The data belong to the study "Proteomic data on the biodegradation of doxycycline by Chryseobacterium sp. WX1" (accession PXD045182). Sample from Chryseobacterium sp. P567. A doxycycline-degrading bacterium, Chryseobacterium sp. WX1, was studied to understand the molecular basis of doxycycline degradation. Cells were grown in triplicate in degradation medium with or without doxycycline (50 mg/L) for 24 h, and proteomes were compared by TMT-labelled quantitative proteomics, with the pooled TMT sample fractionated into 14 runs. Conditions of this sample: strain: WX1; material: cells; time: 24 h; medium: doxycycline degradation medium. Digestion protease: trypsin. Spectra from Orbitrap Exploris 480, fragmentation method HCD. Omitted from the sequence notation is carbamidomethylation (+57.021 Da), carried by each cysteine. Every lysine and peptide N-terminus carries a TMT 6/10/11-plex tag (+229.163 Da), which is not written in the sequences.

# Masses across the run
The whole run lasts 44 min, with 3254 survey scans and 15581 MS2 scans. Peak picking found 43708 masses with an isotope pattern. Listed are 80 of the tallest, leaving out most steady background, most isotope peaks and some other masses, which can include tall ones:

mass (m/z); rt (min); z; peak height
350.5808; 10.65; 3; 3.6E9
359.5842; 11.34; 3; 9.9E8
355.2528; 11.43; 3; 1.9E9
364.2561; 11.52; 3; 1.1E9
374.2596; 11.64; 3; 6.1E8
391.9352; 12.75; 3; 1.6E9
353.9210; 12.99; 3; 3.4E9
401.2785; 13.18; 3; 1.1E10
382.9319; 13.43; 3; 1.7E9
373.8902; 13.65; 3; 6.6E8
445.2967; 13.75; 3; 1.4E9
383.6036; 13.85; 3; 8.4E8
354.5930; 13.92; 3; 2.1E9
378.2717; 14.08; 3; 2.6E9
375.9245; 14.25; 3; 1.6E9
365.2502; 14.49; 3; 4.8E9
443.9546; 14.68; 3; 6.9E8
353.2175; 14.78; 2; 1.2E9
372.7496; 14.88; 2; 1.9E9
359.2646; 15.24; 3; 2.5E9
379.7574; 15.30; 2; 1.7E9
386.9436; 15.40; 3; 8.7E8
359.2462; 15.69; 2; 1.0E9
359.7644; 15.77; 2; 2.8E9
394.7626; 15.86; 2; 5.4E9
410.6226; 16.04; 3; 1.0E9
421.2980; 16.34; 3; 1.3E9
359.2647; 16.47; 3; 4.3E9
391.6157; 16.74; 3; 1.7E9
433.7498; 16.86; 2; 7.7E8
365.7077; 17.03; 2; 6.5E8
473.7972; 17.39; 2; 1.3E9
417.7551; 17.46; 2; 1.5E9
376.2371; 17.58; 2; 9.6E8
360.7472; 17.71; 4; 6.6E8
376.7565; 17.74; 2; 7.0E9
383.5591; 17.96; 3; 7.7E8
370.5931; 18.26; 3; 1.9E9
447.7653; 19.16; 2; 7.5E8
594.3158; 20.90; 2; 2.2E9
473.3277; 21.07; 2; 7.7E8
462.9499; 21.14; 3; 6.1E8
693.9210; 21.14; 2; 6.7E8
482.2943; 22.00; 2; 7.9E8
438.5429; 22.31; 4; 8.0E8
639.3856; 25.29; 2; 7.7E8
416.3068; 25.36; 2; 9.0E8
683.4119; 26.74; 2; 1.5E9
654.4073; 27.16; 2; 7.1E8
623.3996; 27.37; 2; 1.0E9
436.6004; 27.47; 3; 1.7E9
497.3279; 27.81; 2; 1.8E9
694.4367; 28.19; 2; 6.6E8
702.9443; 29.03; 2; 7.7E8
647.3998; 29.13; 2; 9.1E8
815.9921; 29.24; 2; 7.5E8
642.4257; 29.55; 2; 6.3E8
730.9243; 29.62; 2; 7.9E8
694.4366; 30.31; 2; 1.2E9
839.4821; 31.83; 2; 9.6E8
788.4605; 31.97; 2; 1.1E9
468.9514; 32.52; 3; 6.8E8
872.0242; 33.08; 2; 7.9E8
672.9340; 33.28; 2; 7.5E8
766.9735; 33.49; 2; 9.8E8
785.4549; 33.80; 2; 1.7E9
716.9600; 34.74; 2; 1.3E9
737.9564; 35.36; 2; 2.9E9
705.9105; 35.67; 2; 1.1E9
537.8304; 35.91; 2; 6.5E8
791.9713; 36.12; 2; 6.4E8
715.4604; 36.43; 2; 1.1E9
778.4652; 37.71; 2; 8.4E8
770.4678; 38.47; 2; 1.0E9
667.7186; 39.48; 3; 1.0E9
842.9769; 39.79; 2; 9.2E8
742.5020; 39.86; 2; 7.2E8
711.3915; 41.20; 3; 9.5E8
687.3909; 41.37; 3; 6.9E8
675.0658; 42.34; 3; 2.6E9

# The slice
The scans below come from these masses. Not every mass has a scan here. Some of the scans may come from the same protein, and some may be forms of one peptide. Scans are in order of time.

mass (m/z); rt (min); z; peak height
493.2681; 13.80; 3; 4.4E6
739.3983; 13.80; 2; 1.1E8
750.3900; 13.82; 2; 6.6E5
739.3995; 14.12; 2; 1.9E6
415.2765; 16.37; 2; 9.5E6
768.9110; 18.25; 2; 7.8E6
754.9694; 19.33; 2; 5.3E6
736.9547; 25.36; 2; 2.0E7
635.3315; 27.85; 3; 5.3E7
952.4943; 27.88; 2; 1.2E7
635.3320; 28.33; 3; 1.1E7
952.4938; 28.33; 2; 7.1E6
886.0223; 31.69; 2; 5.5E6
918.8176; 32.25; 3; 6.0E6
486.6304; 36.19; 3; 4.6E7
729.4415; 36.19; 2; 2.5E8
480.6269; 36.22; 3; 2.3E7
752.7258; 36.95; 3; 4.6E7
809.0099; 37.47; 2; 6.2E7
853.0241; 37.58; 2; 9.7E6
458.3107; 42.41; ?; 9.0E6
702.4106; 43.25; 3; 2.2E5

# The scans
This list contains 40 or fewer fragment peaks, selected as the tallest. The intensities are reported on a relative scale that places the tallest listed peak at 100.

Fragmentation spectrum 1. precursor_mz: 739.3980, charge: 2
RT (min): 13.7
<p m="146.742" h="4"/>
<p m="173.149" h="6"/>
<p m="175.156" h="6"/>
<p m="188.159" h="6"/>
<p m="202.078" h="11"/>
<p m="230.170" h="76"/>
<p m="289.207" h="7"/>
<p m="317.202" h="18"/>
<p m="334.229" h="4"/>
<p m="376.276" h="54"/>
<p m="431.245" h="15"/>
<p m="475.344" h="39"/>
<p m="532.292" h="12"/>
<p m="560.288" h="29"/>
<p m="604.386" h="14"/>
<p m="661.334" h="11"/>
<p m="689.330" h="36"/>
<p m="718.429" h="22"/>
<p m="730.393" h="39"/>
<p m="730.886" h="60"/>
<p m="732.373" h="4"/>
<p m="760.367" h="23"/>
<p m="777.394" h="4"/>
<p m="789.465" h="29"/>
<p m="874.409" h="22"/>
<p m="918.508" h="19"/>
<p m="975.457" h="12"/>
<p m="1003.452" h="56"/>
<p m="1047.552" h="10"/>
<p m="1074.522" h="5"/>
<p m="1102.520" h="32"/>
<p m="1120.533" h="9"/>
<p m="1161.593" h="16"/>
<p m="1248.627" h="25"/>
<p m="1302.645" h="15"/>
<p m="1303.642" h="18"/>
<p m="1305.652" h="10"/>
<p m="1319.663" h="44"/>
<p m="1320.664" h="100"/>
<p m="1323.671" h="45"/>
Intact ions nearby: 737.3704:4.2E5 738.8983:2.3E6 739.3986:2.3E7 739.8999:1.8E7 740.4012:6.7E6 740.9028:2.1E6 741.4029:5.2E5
Identified fragments: 230.170 cleaved tag, 289.207 a1, 317.202 b1, 376.276 y1, 431.245 b2, 475.344 y2, 532.292 a3, 560.288 b3, 604.386 y3, 661.334 a4, 689.330 b4, 718.429 y4, 730.393 p-H2O^2, 730.886 p-NH3^2, 732.373 a5, 760.367 b5, 789.465 y5, 874.409 b6, 918.508 y6, 975.457 a7, 1003.452 b7, 1047.552 y7, 1074.522 a8, 1102.520 b8, 1161.593 y8
Top hit: SNEEANEVK, 0.99

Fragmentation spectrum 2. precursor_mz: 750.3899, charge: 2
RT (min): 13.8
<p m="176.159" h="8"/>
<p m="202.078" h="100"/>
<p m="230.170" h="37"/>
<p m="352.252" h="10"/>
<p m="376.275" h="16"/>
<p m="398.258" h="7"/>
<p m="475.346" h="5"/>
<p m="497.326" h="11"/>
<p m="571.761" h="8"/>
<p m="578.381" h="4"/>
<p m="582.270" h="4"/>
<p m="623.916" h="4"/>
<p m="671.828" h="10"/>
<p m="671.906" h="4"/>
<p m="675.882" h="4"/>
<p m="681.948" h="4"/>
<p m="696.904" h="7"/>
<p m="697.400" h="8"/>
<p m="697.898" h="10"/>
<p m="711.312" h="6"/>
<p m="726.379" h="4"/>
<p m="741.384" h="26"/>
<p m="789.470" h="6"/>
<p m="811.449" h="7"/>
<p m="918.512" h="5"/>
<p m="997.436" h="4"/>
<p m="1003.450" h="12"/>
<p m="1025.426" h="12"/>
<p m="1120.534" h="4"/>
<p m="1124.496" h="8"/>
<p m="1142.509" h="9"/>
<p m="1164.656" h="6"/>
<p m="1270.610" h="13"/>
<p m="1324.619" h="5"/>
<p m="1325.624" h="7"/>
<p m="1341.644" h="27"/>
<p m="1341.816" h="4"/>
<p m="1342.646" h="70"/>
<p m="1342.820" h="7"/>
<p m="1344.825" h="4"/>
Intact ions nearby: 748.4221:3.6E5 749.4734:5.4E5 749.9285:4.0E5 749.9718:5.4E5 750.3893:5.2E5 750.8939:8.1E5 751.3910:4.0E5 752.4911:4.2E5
Compared with scan 1, this peptide measures about 21.98 Da heavier. Recurring here: that scan's y1, y2, y5 and y6. Shifted by that mass: scan 1's b3 to 582.270, b4 to 711.312, b7 to 1025.426, b8 to 1124.496.
Identified fragments: 230.170 cleaved tag, 376.275 y1, 475.346 y2, 582.270 b3, 711.312 b4, 741.384 p-H2O^2, 789.470 y5, 918.512 y6, 997.436 a7, 1025.426 b7, 1124.496 b8
Top hit: SNEEANEVK, carrying a sodium ion in place of a proton (+21.982 Da) at an undetermined site, 0.90

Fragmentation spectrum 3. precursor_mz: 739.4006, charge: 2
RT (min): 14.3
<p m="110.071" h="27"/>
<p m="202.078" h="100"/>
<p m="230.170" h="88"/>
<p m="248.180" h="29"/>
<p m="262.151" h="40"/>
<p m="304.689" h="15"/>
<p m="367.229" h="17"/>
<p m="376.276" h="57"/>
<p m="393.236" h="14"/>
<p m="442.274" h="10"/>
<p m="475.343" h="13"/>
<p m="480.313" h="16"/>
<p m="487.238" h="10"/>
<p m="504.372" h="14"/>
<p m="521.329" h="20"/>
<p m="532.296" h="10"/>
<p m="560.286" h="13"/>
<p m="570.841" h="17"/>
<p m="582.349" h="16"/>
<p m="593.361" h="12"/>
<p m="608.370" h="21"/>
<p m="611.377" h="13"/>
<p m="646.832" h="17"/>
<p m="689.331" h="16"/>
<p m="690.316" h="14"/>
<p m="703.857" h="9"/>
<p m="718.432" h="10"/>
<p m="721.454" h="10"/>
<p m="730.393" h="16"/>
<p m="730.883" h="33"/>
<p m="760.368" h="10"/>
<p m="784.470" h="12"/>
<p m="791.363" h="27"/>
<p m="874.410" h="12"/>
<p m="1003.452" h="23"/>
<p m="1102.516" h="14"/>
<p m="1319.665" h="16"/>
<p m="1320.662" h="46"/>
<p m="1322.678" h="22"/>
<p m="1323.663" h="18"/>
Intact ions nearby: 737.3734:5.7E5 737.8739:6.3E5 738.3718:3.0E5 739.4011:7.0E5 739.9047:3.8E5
Same precursor as scan 1. Recurring here: that scan's b4, b5, b6, b7, b8, y1, y2 and y4.
Identified fragments: 230.170 cleaved tag, 376.276 y1, 475.343 y2, 532.296 a3, 560.286 b3, 689.331 b4, 718.432 y4, 730.393 p-H2O^2, 730.883 p-NH3^2, 760.368 b5, 874.410 b6, 1003.452 b7, 1102.516 b8
Top hit: SNEEANEVK, 0.99

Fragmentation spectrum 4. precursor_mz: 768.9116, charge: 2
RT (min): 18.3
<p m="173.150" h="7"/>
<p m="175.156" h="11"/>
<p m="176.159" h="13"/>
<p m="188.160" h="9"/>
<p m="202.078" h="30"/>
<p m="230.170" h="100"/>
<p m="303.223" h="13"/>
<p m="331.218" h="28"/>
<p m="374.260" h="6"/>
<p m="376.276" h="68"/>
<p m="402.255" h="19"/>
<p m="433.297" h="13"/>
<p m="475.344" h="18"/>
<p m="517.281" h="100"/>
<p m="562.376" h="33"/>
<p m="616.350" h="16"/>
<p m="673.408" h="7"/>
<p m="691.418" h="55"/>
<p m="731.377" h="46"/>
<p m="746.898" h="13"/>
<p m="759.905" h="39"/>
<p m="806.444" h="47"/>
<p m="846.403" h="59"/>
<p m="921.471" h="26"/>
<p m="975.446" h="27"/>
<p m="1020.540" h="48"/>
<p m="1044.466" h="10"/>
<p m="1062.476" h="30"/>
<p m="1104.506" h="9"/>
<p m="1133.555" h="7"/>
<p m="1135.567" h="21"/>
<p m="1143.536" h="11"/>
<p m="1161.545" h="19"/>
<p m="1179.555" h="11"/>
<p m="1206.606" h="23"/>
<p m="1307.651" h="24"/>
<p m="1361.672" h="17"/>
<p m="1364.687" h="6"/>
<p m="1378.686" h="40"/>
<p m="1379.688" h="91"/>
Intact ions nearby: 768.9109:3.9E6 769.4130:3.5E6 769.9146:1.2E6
Identified fragments: 230.170 cleaved tag, 303.223 a1, 331.218 b1, 374.260 a2, 376.276 y1, 402.255 b2, 475.344 y2, 517.281 b3, 562.376 y3, 616.350 b4, 673.408 y4-H2O, 691.418 y4, 731.377 b5, 759.905 p-H2O^2, 806.444 y5, 846.403 b6, 921.471 y6, 975.446 b7, 1020.540 y7, 1044.466 b8-H2O, 1062.476 b8, 1133.555 a9, 1135.567 y8, 1143.536 b9-H2O, 1161.545 b9, 1206.606 y9
Top hit: TADVDDESVK, 0.99

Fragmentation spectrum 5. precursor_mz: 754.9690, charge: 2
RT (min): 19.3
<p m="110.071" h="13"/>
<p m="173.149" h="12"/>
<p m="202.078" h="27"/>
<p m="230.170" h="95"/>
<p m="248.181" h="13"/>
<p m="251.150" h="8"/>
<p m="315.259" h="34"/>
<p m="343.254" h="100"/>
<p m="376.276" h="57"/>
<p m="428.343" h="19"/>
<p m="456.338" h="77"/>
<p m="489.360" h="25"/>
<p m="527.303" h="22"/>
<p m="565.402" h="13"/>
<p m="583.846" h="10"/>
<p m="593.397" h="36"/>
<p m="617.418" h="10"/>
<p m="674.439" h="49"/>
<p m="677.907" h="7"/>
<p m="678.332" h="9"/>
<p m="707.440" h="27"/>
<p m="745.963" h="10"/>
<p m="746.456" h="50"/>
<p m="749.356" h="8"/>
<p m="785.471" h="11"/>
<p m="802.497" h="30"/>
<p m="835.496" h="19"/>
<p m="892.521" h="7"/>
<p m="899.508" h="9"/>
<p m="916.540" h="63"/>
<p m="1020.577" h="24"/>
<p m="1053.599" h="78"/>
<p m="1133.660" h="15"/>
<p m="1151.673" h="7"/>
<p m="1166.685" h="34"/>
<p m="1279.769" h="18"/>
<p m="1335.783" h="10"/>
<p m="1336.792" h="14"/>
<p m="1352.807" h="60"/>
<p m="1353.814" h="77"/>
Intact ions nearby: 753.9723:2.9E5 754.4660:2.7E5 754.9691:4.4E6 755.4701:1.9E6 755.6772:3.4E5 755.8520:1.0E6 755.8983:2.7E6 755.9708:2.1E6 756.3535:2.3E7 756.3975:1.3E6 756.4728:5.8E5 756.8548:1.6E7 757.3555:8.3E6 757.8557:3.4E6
Identified fragments: 110.071 imm. H, 230.170 cleaved tag, 251.150 IH internal, 315.259 a1, 343.254 b1, 376.276 y1, 428.343 a2, 456.338 b2, 489.360 y2, 527.303 y7^2, 565.402 a3, 583.846 y8^2, 593.397 b3, 617.418 y3, 674.439 y4, 707.440 b4, 745.963 p-H2O^2, 746.456 p-NH3^2, 785.471 y5-NH3, 802.497 y5, 835.496 b5, 892.521 b6, 899.508 y6-NH3, 916.540 y6, 1020.577 b7, 1053.599 y7, 1133.660 b8, 1166.685 y8
Top hit: LIHNQGQIK, 0.99

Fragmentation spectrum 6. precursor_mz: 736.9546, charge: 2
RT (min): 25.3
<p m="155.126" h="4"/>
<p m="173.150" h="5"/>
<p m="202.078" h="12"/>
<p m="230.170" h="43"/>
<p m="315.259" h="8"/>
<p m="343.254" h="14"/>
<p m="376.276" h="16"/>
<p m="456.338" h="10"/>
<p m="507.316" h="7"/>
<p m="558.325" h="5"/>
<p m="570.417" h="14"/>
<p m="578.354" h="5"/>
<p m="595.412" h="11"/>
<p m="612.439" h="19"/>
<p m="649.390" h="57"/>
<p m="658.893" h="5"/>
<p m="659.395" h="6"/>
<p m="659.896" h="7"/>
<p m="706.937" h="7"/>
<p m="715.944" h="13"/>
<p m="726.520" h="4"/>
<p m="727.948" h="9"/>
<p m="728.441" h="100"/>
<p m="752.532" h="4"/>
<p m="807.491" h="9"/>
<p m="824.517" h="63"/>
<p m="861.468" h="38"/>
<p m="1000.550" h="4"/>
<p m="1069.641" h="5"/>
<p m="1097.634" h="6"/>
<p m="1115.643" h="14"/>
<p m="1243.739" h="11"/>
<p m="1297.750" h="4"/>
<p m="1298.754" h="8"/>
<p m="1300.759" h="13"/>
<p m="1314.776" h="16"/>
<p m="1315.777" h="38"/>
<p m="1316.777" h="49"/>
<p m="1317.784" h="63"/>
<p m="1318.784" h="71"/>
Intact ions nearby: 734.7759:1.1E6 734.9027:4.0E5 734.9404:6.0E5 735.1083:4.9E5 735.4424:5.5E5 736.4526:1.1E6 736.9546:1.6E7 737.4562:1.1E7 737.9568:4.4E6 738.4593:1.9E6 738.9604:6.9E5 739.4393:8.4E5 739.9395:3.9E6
Identified fragments: 230.170 cleaved tag, 315.259 a1, 343.254 b1, 376.276 y1, 456.338 b2, 507.316 y2, 578.354 y3, 595.412 b3-NH3, 612.439 b3, 649.390 y4, 727.948 p-H2O^2, 728.441 p-NH3^2, 807.491 b5-NH3, 824.517 b5, 861.468 y6, 1000.550 y7-NH3, 1069.641 a8, 1097.634 b8
Top hit: ILRPDAAMK, 0.99

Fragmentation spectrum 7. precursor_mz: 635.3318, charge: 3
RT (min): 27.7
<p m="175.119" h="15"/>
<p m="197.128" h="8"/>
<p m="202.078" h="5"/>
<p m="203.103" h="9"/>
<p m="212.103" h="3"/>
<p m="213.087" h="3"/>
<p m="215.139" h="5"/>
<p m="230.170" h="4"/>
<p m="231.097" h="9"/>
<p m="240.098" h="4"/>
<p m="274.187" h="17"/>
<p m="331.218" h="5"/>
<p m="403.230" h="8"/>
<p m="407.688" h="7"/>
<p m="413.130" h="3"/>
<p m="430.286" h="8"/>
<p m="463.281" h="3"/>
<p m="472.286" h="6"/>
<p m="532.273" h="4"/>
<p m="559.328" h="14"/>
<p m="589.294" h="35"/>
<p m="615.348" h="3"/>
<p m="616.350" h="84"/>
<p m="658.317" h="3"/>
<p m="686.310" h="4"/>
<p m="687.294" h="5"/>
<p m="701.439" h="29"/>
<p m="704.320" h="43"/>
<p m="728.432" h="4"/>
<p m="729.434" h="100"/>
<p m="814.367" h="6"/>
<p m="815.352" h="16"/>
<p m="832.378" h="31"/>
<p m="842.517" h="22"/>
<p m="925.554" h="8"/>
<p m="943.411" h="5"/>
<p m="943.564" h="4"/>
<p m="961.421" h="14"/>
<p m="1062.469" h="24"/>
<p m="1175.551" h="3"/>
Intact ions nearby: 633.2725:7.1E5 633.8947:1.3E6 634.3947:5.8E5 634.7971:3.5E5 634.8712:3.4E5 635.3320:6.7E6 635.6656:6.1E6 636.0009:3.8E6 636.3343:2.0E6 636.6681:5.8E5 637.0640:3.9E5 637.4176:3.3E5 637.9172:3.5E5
Identified fragments: 175.119 y1, 197.128 IT-H2O internal, 203.103 TE-CO internal, 213.087 TE-H2O internal, 215.139 IT internal, 230.170 cleaved tag, 231.097 TE internal, 274.187 y2, 331.218 b1, 403.230 y3, 407.688 y7-H2O^2, 430.286 b2, 532.273 y4, 559.328 b3, 589.294 y5, 616.350 b4, 686.310 y6-H2O, 687.294 y6-NH3, 701.439 a5, 704.320 y6, 729.434 b5, 814.367 y7-H2O, 815.352 y7-NH3, 832.378 y7, 842.517 b6, 925.554 b7-H2O, 943.411 y8-H2O, 943.564 b7, 961.421 y8, 1062.469 y9, 1175.551 y10
Top hit: TVEGIITEQN[+0.9840]GEEVR, 0.99

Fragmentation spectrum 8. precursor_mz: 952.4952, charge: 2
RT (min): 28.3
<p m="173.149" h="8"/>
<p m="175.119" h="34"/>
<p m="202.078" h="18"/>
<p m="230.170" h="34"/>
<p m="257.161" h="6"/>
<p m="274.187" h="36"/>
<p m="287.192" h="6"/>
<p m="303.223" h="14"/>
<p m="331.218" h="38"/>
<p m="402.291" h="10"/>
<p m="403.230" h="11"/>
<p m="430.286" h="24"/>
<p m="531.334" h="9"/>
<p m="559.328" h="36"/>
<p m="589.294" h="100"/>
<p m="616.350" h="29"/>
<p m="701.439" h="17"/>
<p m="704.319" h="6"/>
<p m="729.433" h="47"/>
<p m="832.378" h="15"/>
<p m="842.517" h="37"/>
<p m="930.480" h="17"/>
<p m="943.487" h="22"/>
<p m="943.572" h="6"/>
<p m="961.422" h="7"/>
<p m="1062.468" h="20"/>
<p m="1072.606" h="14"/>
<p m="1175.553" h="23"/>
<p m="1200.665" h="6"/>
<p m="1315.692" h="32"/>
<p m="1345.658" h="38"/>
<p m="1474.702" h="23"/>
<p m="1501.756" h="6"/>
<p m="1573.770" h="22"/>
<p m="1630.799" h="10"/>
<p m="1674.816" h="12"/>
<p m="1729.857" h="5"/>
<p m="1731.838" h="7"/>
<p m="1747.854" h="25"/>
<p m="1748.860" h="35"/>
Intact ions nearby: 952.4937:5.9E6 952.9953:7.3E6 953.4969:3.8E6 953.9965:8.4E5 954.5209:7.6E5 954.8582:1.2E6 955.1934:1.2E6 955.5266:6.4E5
The same neutral mass as scan 7, in a different charge state. Recurring here: that scan's y2, y3, y5, y6, y7, y8, y9 and y10.
Identified fragments: 175.119 y1, 230.170 cleaved tag, 257.161 y2-NH3, 274.187 y2, 303.223 a1, 331.218 b1, 402.291 a2, 403.230 y3, 430.286 b2, 531.334 a3, 559.328 b3, 589.294 y5, 616.350 b4, 701.439 a5, 704.319 y6, 729.433 b5, 832.378 y7, 842.517 b6, 943.487 p-H2O^2, 943.572 b7, 961.422 y8, 1062.468 y9, 1072.606 b8, 1175.553 y10, 1200.665 b9, 1315.692 b10, 1345.658 y12, 1474.702 y13, 1501.756 b12, 1573.770 y14, 1630.799 b13, 1729.857 b14
Top hit: TVEGIITEQN[+0.9840]GEEVR, 0.99

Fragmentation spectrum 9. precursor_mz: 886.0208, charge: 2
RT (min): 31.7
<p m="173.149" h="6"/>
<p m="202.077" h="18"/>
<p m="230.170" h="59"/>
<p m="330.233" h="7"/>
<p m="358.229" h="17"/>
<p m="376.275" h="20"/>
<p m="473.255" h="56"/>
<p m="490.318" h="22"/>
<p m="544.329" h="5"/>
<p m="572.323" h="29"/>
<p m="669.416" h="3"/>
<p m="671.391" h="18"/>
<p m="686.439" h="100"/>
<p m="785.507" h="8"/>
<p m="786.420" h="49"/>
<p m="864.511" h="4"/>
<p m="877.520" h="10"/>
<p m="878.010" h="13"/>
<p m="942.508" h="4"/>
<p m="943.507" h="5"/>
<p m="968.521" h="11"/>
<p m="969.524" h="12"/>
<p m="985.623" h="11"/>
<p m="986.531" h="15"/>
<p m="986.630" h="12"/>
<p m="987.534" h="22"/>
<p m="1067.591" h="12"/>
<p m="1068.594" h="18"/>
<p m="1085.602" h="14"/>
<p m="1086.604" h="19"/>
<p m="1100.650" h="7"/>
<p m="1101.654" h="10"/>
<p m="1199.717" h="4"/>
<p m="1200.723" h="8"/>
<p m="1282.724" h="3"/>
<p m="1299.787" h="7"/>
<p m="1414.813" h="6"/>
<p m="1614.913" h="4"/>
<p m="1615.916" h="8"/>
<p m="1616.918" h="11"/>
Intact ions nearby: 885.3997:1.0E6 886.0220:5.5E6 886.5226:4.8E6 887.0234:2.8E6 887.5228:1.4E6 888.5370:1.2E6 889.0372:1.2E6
Identified fragments: 230.170 cleaved tag, 330.233 a1, 358.229 b1, 376.275 y1, 473.255 b2, 490.318 y2, 544.329 a3, 572.323 b3, 669.416 y4-NH3, 671.391 b4, 686.439 y4, 785.507 y5, 786.420 b5, 968.521 b7-H2O, 969.524 b7-H2O 13C, 985.623 y7, 986.531 b7, 986.630 y7 13C, 1067.591 b8-H2O, 1085.602 b8, 1086.604 b8 13C, 1100.650 y8, 1199.717 y9
Top hit: QDVVDVTVPVNK, 0.99

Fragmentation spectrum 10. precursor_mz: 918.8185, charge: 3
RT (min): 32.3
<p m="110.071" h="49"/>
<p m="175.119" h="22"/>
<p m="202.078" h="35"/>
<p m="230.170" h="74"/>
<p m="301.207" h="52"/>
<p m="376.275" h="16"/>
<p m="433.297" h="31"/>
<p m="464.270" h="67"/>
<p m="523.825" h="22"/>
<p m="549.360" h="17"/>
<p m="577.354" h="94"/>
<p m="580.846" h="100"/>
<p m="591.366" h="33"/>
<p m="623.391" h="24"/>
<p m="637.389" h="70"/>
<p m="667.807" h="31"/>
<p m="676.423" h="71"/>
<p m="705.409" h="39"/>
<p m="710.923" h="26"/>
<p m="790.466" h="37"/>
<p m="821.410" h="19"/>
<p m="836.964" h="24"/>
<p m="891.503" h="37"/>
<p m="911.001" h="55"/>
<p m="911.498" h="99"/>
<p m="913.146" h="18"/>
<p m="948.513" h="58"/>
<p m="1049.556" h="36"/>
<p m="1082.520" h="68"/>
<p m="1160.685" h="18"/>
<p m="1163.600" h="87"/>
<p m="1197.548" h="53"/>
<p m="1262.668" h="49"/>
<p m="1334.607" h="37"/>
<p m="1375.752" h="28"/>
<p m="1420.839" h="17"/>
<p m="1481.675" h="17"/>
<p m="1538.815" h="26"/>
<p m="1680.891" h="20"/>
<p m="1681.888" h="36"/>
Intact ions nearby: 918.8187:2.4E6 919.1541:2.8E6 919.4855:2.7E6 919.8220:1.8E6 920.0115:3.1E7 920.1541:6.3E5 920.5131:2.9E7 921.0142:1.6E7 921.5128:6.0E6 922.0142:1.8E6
Identified fragments: 110.071 imm. H, 175.119 y1, 230.170 cleaved tag, 523.825 b5^2, 580.846 b6^2, 637.389 b7^2, 667.807 y13^2, 710.923 b8^2, 821.410 y8, 836.964 b10^2, 913.146 p-NH3^3, 1082.520 y11, 1160.685 b6, 1197.548 y12, 1334.607 y13, 1420.839 b8, 1481.675 y14
Top hit: KVTMQNLFHDGGFSSSGVTQR, 0.90

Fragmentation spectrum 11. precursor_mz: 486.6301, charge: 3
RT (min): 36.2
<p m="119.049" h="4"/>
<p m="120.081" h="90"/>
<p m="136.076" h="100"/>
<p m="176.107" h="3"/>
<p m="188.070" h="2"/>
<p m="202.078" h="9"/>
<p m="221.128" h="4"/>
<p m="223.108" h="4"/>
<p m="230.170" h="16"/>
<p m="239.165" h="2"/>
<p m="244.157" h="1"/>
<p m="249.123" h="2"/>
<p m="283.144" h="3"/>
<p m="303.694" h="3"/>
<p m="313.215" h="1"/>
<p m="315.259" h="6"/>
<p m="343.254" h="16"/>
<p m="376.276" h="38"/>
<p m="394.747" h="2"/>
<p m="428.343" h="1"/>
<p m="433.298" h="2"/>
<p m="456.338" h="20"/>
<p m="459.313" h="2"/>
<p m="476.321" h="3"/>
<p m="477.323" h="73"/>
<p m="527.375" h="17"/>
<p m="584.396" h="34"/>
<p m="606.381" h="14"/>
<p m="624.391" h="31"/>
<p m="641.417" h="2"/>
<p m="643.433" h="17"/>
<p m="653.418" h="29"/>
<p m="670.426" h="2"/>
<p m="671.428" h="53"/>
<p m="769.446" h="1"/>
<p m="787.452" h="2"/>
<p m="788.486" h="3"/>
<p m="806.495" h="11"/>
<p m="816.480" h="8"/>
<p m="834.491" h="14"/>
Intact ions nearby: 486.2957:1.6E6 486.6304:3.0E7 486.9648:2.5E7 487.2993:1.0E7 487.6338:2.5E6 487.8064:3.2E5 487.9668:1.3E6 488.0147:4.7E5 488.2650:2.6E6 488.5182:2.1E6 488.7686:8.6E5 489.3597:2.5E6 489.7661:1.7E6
Identified fragments: 120.081 imm. F, 136.076 imm. Y, 221.128 FT-CO internal, 230.170 cleaved tag, 239.165 y2^2, 249.123 FT internal, 303.694 y3-H2O^2, 315.259 a1, 343.254 b1, 376.276 y1, 428.343 a2, 456.338 b2, 459.313 y2-H2O, 477.323 y2, 527.375 b3, 584.396 b4, 606.381 y3-H2O, 624.391 y3, 643.433 a5, 653.418 b5-H2O, 671.428 b5, 769.446 y4-H2O, 787.452 y4, 806.495 a6, 816.480 b6-H2O, 834.491 b6
Top hit: ILAGSYFTK, 0.99

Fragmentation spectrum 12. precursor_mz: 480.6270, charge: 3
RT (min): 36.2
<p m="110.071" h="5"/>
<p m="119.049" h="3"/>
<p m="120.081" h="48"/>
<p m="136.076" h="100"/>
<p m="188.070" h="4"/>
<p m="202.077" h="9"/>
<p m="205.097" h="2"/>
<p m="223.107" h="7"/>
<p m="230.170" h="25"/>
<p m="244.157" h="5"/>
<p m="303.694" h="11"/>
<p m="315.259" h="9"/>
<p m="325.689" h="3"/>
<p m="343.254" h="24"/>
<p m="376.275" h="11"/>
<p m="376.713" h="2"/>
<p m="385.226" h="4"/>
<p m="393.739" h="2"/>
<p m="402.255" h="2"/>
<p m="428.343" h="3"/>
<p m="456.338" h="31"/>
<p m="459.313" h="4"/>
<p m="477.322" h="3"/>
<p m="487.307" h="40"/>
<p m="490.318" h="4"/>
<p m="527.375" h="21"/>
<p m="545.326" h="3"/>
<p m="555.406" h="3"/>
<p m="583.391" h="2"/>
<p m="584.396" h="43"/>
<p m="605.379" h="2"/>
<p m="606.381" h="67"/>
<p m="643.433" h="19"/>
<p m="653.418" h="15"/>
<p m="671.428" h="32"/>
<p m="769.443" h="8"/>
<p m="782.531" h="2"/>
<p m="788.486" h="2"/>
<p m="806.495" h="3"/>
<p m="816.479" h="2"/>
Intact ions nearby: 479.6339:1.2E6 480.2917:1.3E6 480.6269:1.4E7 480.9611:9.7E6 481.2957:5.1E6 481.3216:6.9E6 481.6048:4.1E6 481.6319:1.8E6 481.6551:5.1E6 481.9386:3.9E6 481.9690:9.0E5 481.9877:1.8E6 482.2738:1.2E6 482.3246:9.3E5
Compared with scan 11, this peptide measures about 18.01 Da lighter. Shared peaks include scan 11's b1, b2, b3, b4, b5 and y1. Moved by the same mass: that scan's y2 to 459.313, y3 to 606.381, y4 to 769.443.
Identified fragments: 120.081 imm. F, 136.076 imm. Y, 230.170 cleaved tag, 303.694 y3^2, 315.259 a1, 343.254 b1, 376.275 y1, 376.713 y4-NH3^2, 385.226 y4^2, 428.343 a2, 456.338 b2, 459.313 y2, 527.375 b3, 584.396 b4, 606.381 y3, 643.433 a5, 653.418 b5-H2O, 671.428 b5, 769.443 y4, 816.479 b6-H2O
Top hit: ILAGSYFT[-18.0106]K, 0.85

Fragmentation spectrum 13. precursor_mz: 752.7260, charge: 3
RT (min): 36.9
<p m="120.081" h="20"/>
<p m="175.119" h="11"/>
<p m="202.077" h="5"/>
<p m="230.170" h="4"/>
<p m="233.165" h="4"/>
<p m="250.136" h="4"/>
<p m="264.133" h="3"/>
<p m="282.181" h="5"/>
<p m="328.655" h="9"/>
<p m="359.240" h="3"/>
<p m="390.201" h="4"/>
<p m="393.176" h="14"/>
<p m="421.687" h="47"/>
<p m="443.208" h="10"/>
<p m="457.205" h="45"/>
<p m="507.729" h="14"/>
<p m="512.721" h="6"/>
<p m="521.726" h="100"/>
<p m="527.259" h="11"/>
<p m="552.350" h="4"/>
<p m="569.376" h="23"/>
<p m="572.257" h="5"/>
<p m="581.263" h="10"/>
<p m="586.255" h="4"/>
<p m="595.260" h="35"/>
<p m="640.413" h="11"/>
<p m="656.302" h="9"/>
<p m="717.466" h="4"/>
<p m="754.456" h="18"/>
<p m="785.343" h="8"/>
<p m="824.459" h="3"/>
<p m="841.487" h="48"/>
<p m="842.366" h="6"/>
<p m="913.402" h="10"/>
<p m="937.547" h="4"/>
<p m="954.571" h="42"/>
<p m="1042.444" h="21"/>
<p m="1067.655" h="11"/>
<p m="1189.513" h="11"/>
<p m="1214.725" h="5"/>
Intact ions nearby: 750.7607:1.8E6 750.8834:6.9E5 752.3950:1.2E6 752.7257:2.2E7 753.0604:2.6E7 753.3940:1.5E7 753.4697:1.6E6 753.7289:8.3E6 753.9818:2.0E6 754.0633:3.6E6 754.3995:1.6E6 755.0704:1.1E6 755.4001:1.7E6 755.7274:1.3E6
Identified fragments: 120.081 imm. F, 175.119 y1, 230.170 cleaved tag, 264.133 b2^2, 282.181 API internal, 328.655 b3^2, 359.240 y3, 390.201 b1, 393.176 b4^2, 421.687 b5^2, 457.205 b6^2, 512.721 b7-H2O^2, 521.726 b7^2, 527.259 b2, 552.350 y5-NH3, 569.376 y5, 586.255 b8-H2O^2, 595.260 b8^2, 640.413 y6, 656.302 b3, 754.456 y7, 785.343 b4, 824.459 y8-NH3, 841.487 y8, 842.366 b5, 913.402 b6, 937.547 y9-NH3, 954.571 y9, 1042.444 b7, 1067.655 y10, 1189.513 b8, 1214.725 y11
Top hit: CHEEGAEFILSNAPIALR, 0.99

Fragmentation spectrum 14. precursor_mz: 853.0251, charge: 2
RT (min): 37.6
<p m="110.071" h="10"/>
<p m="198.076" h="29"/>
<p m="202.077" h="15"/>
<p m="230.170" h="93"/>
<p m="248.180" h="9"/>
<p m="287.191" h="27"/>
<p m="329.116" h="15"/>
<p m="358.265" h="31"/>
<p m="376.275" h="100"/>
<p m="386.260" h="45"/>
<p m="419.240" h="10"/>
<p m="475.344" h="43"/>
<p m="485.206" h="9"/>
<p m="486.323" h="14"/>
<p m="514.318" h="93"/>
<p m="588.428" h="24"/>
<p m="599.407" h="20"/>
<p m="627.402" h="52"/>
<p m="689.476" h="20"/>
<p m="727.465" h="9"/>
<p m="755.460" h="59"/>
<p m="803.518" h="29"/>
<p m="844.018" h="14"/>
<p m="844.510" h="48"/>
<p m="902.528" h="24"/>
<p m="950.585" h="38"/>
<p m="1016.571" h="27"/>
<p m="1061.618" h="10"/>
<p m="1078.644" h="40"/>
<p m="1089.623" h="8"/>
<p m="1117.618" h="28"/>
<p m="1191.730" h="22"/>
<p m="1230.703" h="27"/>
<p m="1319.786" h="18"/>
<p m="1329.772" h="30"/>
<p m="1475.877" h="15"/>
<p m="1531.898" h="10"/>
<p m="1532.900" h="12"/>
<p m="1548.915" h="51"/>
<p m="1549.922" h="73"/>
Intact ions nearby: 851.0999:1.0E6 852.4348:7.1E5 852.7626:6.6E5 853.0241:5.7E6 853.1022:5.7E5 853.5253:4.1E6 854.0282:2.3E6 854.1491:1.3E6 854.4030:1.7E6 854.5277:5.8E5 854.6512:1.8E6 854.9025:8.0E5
Identified fragments: 230.170 cleaved tag, 287.191 b1, 358.265 a2, 376.275 y1, 386.260 b2, 475.344 y2, 486.323 a3, 514.318 b3, 588.428 y3, 599.407 a4, 627.402 b4, 689.476 y4, 727.465 a5, 755.460 b5, 803.518 y5, 844.018 p-H2O^2, 844.510 p-NH3^2, 902.528 b6, 950.585 y6, 1016.571 b7, 1061.618 y7-NH3, 1078.644 y7, 1089.623 a8, 1117.618 b8, 1191.730 y8, 1230.703 b9, 1319.786 y9, 1329.772 b10
Top hit: GVQIQFNTLVK, 0.99

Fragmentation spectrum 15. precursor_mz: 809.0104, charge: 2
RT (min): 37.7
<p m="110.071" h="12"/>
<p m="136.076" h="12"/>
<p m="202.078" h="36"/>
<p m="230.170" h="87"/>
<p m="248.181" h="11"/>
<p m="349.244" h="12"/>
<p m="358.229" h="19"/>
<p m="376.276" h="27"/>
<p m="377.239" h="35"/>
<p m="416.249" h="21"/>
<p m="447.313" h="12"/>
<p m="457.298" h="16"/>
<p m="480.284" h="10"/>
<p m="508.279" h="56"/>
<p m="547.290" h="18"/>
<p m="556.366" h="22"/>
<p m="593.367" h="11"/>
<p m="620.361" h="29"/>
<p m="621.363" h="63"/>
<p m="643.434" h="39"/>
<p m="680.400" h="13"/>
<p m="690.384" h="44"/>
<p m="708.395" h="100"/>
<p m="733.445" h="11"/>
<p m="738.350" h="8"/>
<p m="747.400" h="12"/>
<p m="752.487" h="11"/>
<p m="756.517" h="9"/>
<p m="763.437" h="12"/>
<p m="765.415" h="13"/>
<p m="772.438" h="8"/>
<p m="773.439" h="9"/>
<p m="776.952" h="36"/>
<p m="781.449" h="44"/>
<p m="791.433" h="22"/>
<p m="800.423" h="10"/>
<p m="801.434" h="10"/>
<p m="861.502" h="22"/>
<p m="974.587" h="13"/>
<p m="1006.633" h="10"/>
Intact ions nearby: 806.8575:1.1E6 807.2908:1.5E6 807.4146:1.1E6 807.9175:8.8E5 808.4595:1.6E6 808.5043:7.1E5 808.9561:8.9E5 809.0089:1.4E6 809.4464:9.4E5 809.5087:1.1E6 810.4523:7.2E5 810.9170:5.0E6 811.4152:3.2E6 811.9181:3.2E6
Identified fragments: 136.076 imm. Y, 230.170 cleaved tag, 358.229 b1, 376.276 y1, 447.313 y2, 457.298 b2, 620.361 b3, 643.434 y4, 733.445 b4, 756.517 y5, 861.502 b5, 974.587 b6
Top hit: QVYIQLPVAK, 0.99

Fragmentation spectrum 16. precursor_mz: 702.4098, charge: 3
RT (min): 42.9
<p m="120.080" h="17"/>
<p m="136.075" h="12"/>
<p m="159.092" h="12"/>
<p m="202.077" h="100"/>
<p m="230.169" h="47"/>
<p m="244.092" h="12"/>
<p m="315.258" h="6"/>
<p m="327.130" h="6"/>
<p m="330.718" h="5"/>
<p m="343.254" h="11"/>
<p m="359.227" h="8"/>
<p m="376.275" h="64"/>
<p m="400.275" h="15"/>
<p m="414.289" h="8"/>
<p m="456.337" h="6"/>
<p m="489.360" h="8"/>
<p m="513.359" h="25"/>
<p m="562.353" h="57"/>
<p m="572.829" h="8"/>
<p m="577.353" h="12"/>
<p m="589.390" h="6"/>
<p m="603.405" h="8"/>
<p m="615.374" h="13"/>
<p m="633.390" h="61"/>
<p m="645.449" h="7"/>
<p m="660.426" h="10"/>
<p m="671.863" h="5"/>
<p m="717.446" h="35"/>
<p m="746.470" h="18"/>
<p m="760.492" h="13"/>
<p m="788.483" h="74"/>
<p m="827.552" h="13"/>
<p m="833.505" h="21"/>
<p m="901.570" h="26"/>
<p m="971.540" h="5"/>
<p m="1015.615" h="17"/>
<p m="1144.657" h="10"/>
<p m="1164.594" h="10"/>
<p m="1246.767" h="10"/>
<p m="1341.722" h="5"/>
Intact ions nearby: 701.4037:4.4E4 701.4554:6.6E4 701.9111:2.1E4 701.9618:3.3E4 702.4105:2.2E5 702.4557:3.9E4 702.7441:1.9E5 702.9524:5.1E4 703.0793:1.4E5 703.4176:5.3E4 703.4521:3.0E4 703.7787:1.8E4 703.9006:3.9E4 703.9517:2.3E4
Identified fragments: 120.080 imm. F, 159.092 imm. W, 230.169 cleaved tag, 244.092 NE internal, 376.275 y1, 400.275 b2, 513.359 b3, 562.353 y2, 633.390 y3, 660.426 b4, 717.446 b5, 746.470 y4, 760.492 a6, 788.483 b6, 833.505 y5, 901.570 b7, 1015.615 b8, 1144.657 b9, 1341.722 b11-H2O
Top hit: GIIFGALNEQSIAWK, 0.99

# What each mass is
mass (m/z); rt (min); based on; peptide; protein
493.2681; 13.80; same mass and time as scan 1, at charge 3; SNEEANEVK; SPOR domain-containing protein (A0A1Z3W6K3)
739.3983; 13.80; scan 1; SNEEANEVK; SPOR domain-containing protein (A0A1Z3W6K3)
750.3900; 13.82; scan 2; SNEEANEVK plus a sodium ion in place of a proton (+21.982 Da), site not determined; SPOR domain-containing protein (A0A1Z3W6K3)
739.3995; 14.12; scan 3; SNEEANEVK; SPOR domain-containing protein (A0A1Z3W6K3)
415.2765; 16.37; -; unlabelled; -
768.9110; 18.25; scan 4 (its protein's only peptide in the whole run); TADVDDESVK; Probable peptidoglycan glycosyltransferase FtsW (A0A0N0ZVW6) (rests on one peptide)
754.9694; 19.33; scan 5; LIHNQGQIK; Oleate hydratase (A0A411DJC5)
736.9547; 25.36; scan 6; ILRPDAAMK; Ecotin (A0A411DIG8)
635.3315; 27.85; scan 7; TVEGIITEQN[+0.9840]GEEVR; Oleate hydratase (A0A411DJC5)
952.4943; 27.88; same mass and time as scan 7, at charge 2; TVEGIITEQN[+0.9840]GEEVR; Oleate hydratase (A0A411DJC5)
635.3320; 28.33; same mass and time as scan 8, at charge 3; TVEGIITEQN[+0.9840]GEEVR; Oleate hydratase (A0A411DJC5)
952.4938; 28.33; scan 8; TVEGIITEQN[+0.9840]GEEVR; Oleate hydratase (A0A411DJC5)
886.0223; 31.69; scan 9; QDVVDVTVPVNK; DUF2911 domain-containing protein (A0A411DKR6)
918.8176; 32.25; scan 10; KVTMQNLFHDGGFSSSGVTQR; Enoyl-[acyl-carrier-protein] reductase [NADH] (A0A1N7KKF4)
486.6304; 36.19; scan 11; ILAGSYFTK; SPOR domain-containing protein (A0A1Z3W6K3)
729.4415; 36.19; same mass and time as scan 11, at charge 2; ILAGSYFTK; SPOR domain-containing protein (A0A1Z3W6K3)
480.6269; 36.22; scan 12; ILAGSYFT[-18.0106]K; SPOR domain-containing protein (A0A1Z3W6K3)
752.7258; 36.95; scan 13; CHEEGAEFILSNAPIALR; Enoyl-[acyl-carrier-protein] reductase [NADH] (A0A1N7KKF4)
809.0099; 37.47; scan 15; QVYIQLPVAK; Ecotin (A0A411DIG8)
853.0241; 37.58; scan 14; GVQIQFNTLVK; Oleate hydratase (A0A411DJC5)
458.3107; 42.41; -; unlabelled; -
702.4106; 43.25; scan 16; GIIFGALNEQSIAWK; Enoyl-[acyl-carrier-protein] reductase [NADH] (A0A1N7KKF4)

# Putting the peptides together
- Scans 1, 2, 3, 11 and 12: 2 peptides of SPOR domain-containing protein (EG352_15740, A0A1Z3W6K3, Chryseobacterium indologenes). These scans cover residues 115-123 and 147-155 of its 185 residues.
- Scans 5, 7, 8 and 14: 3 peptides of Oleate hydratase (EU348_03940, A0A411DJC5, Chryseobacterium indologenes). These scans cover residues 167-175, 281-291 and 303-317 of its 642 residues.
- Scans 6 and 15: 2 peptides of Ecotin (EU348_02910, A0A411DIG8, Chryseobacterium indologenes). These scans cover residues 45-54 and 149-157 of its 162 residues.
- Scans 10, 13 and 16: 3 peptides of Enoyl-[acyl-carrier-protein] reductase [NADH] (CRDW_03280, A0A1N7KKF4, Chryseobacterium gambrini). These scans cover residues 11-25, 30-47 and 241-261 of its 269 residues.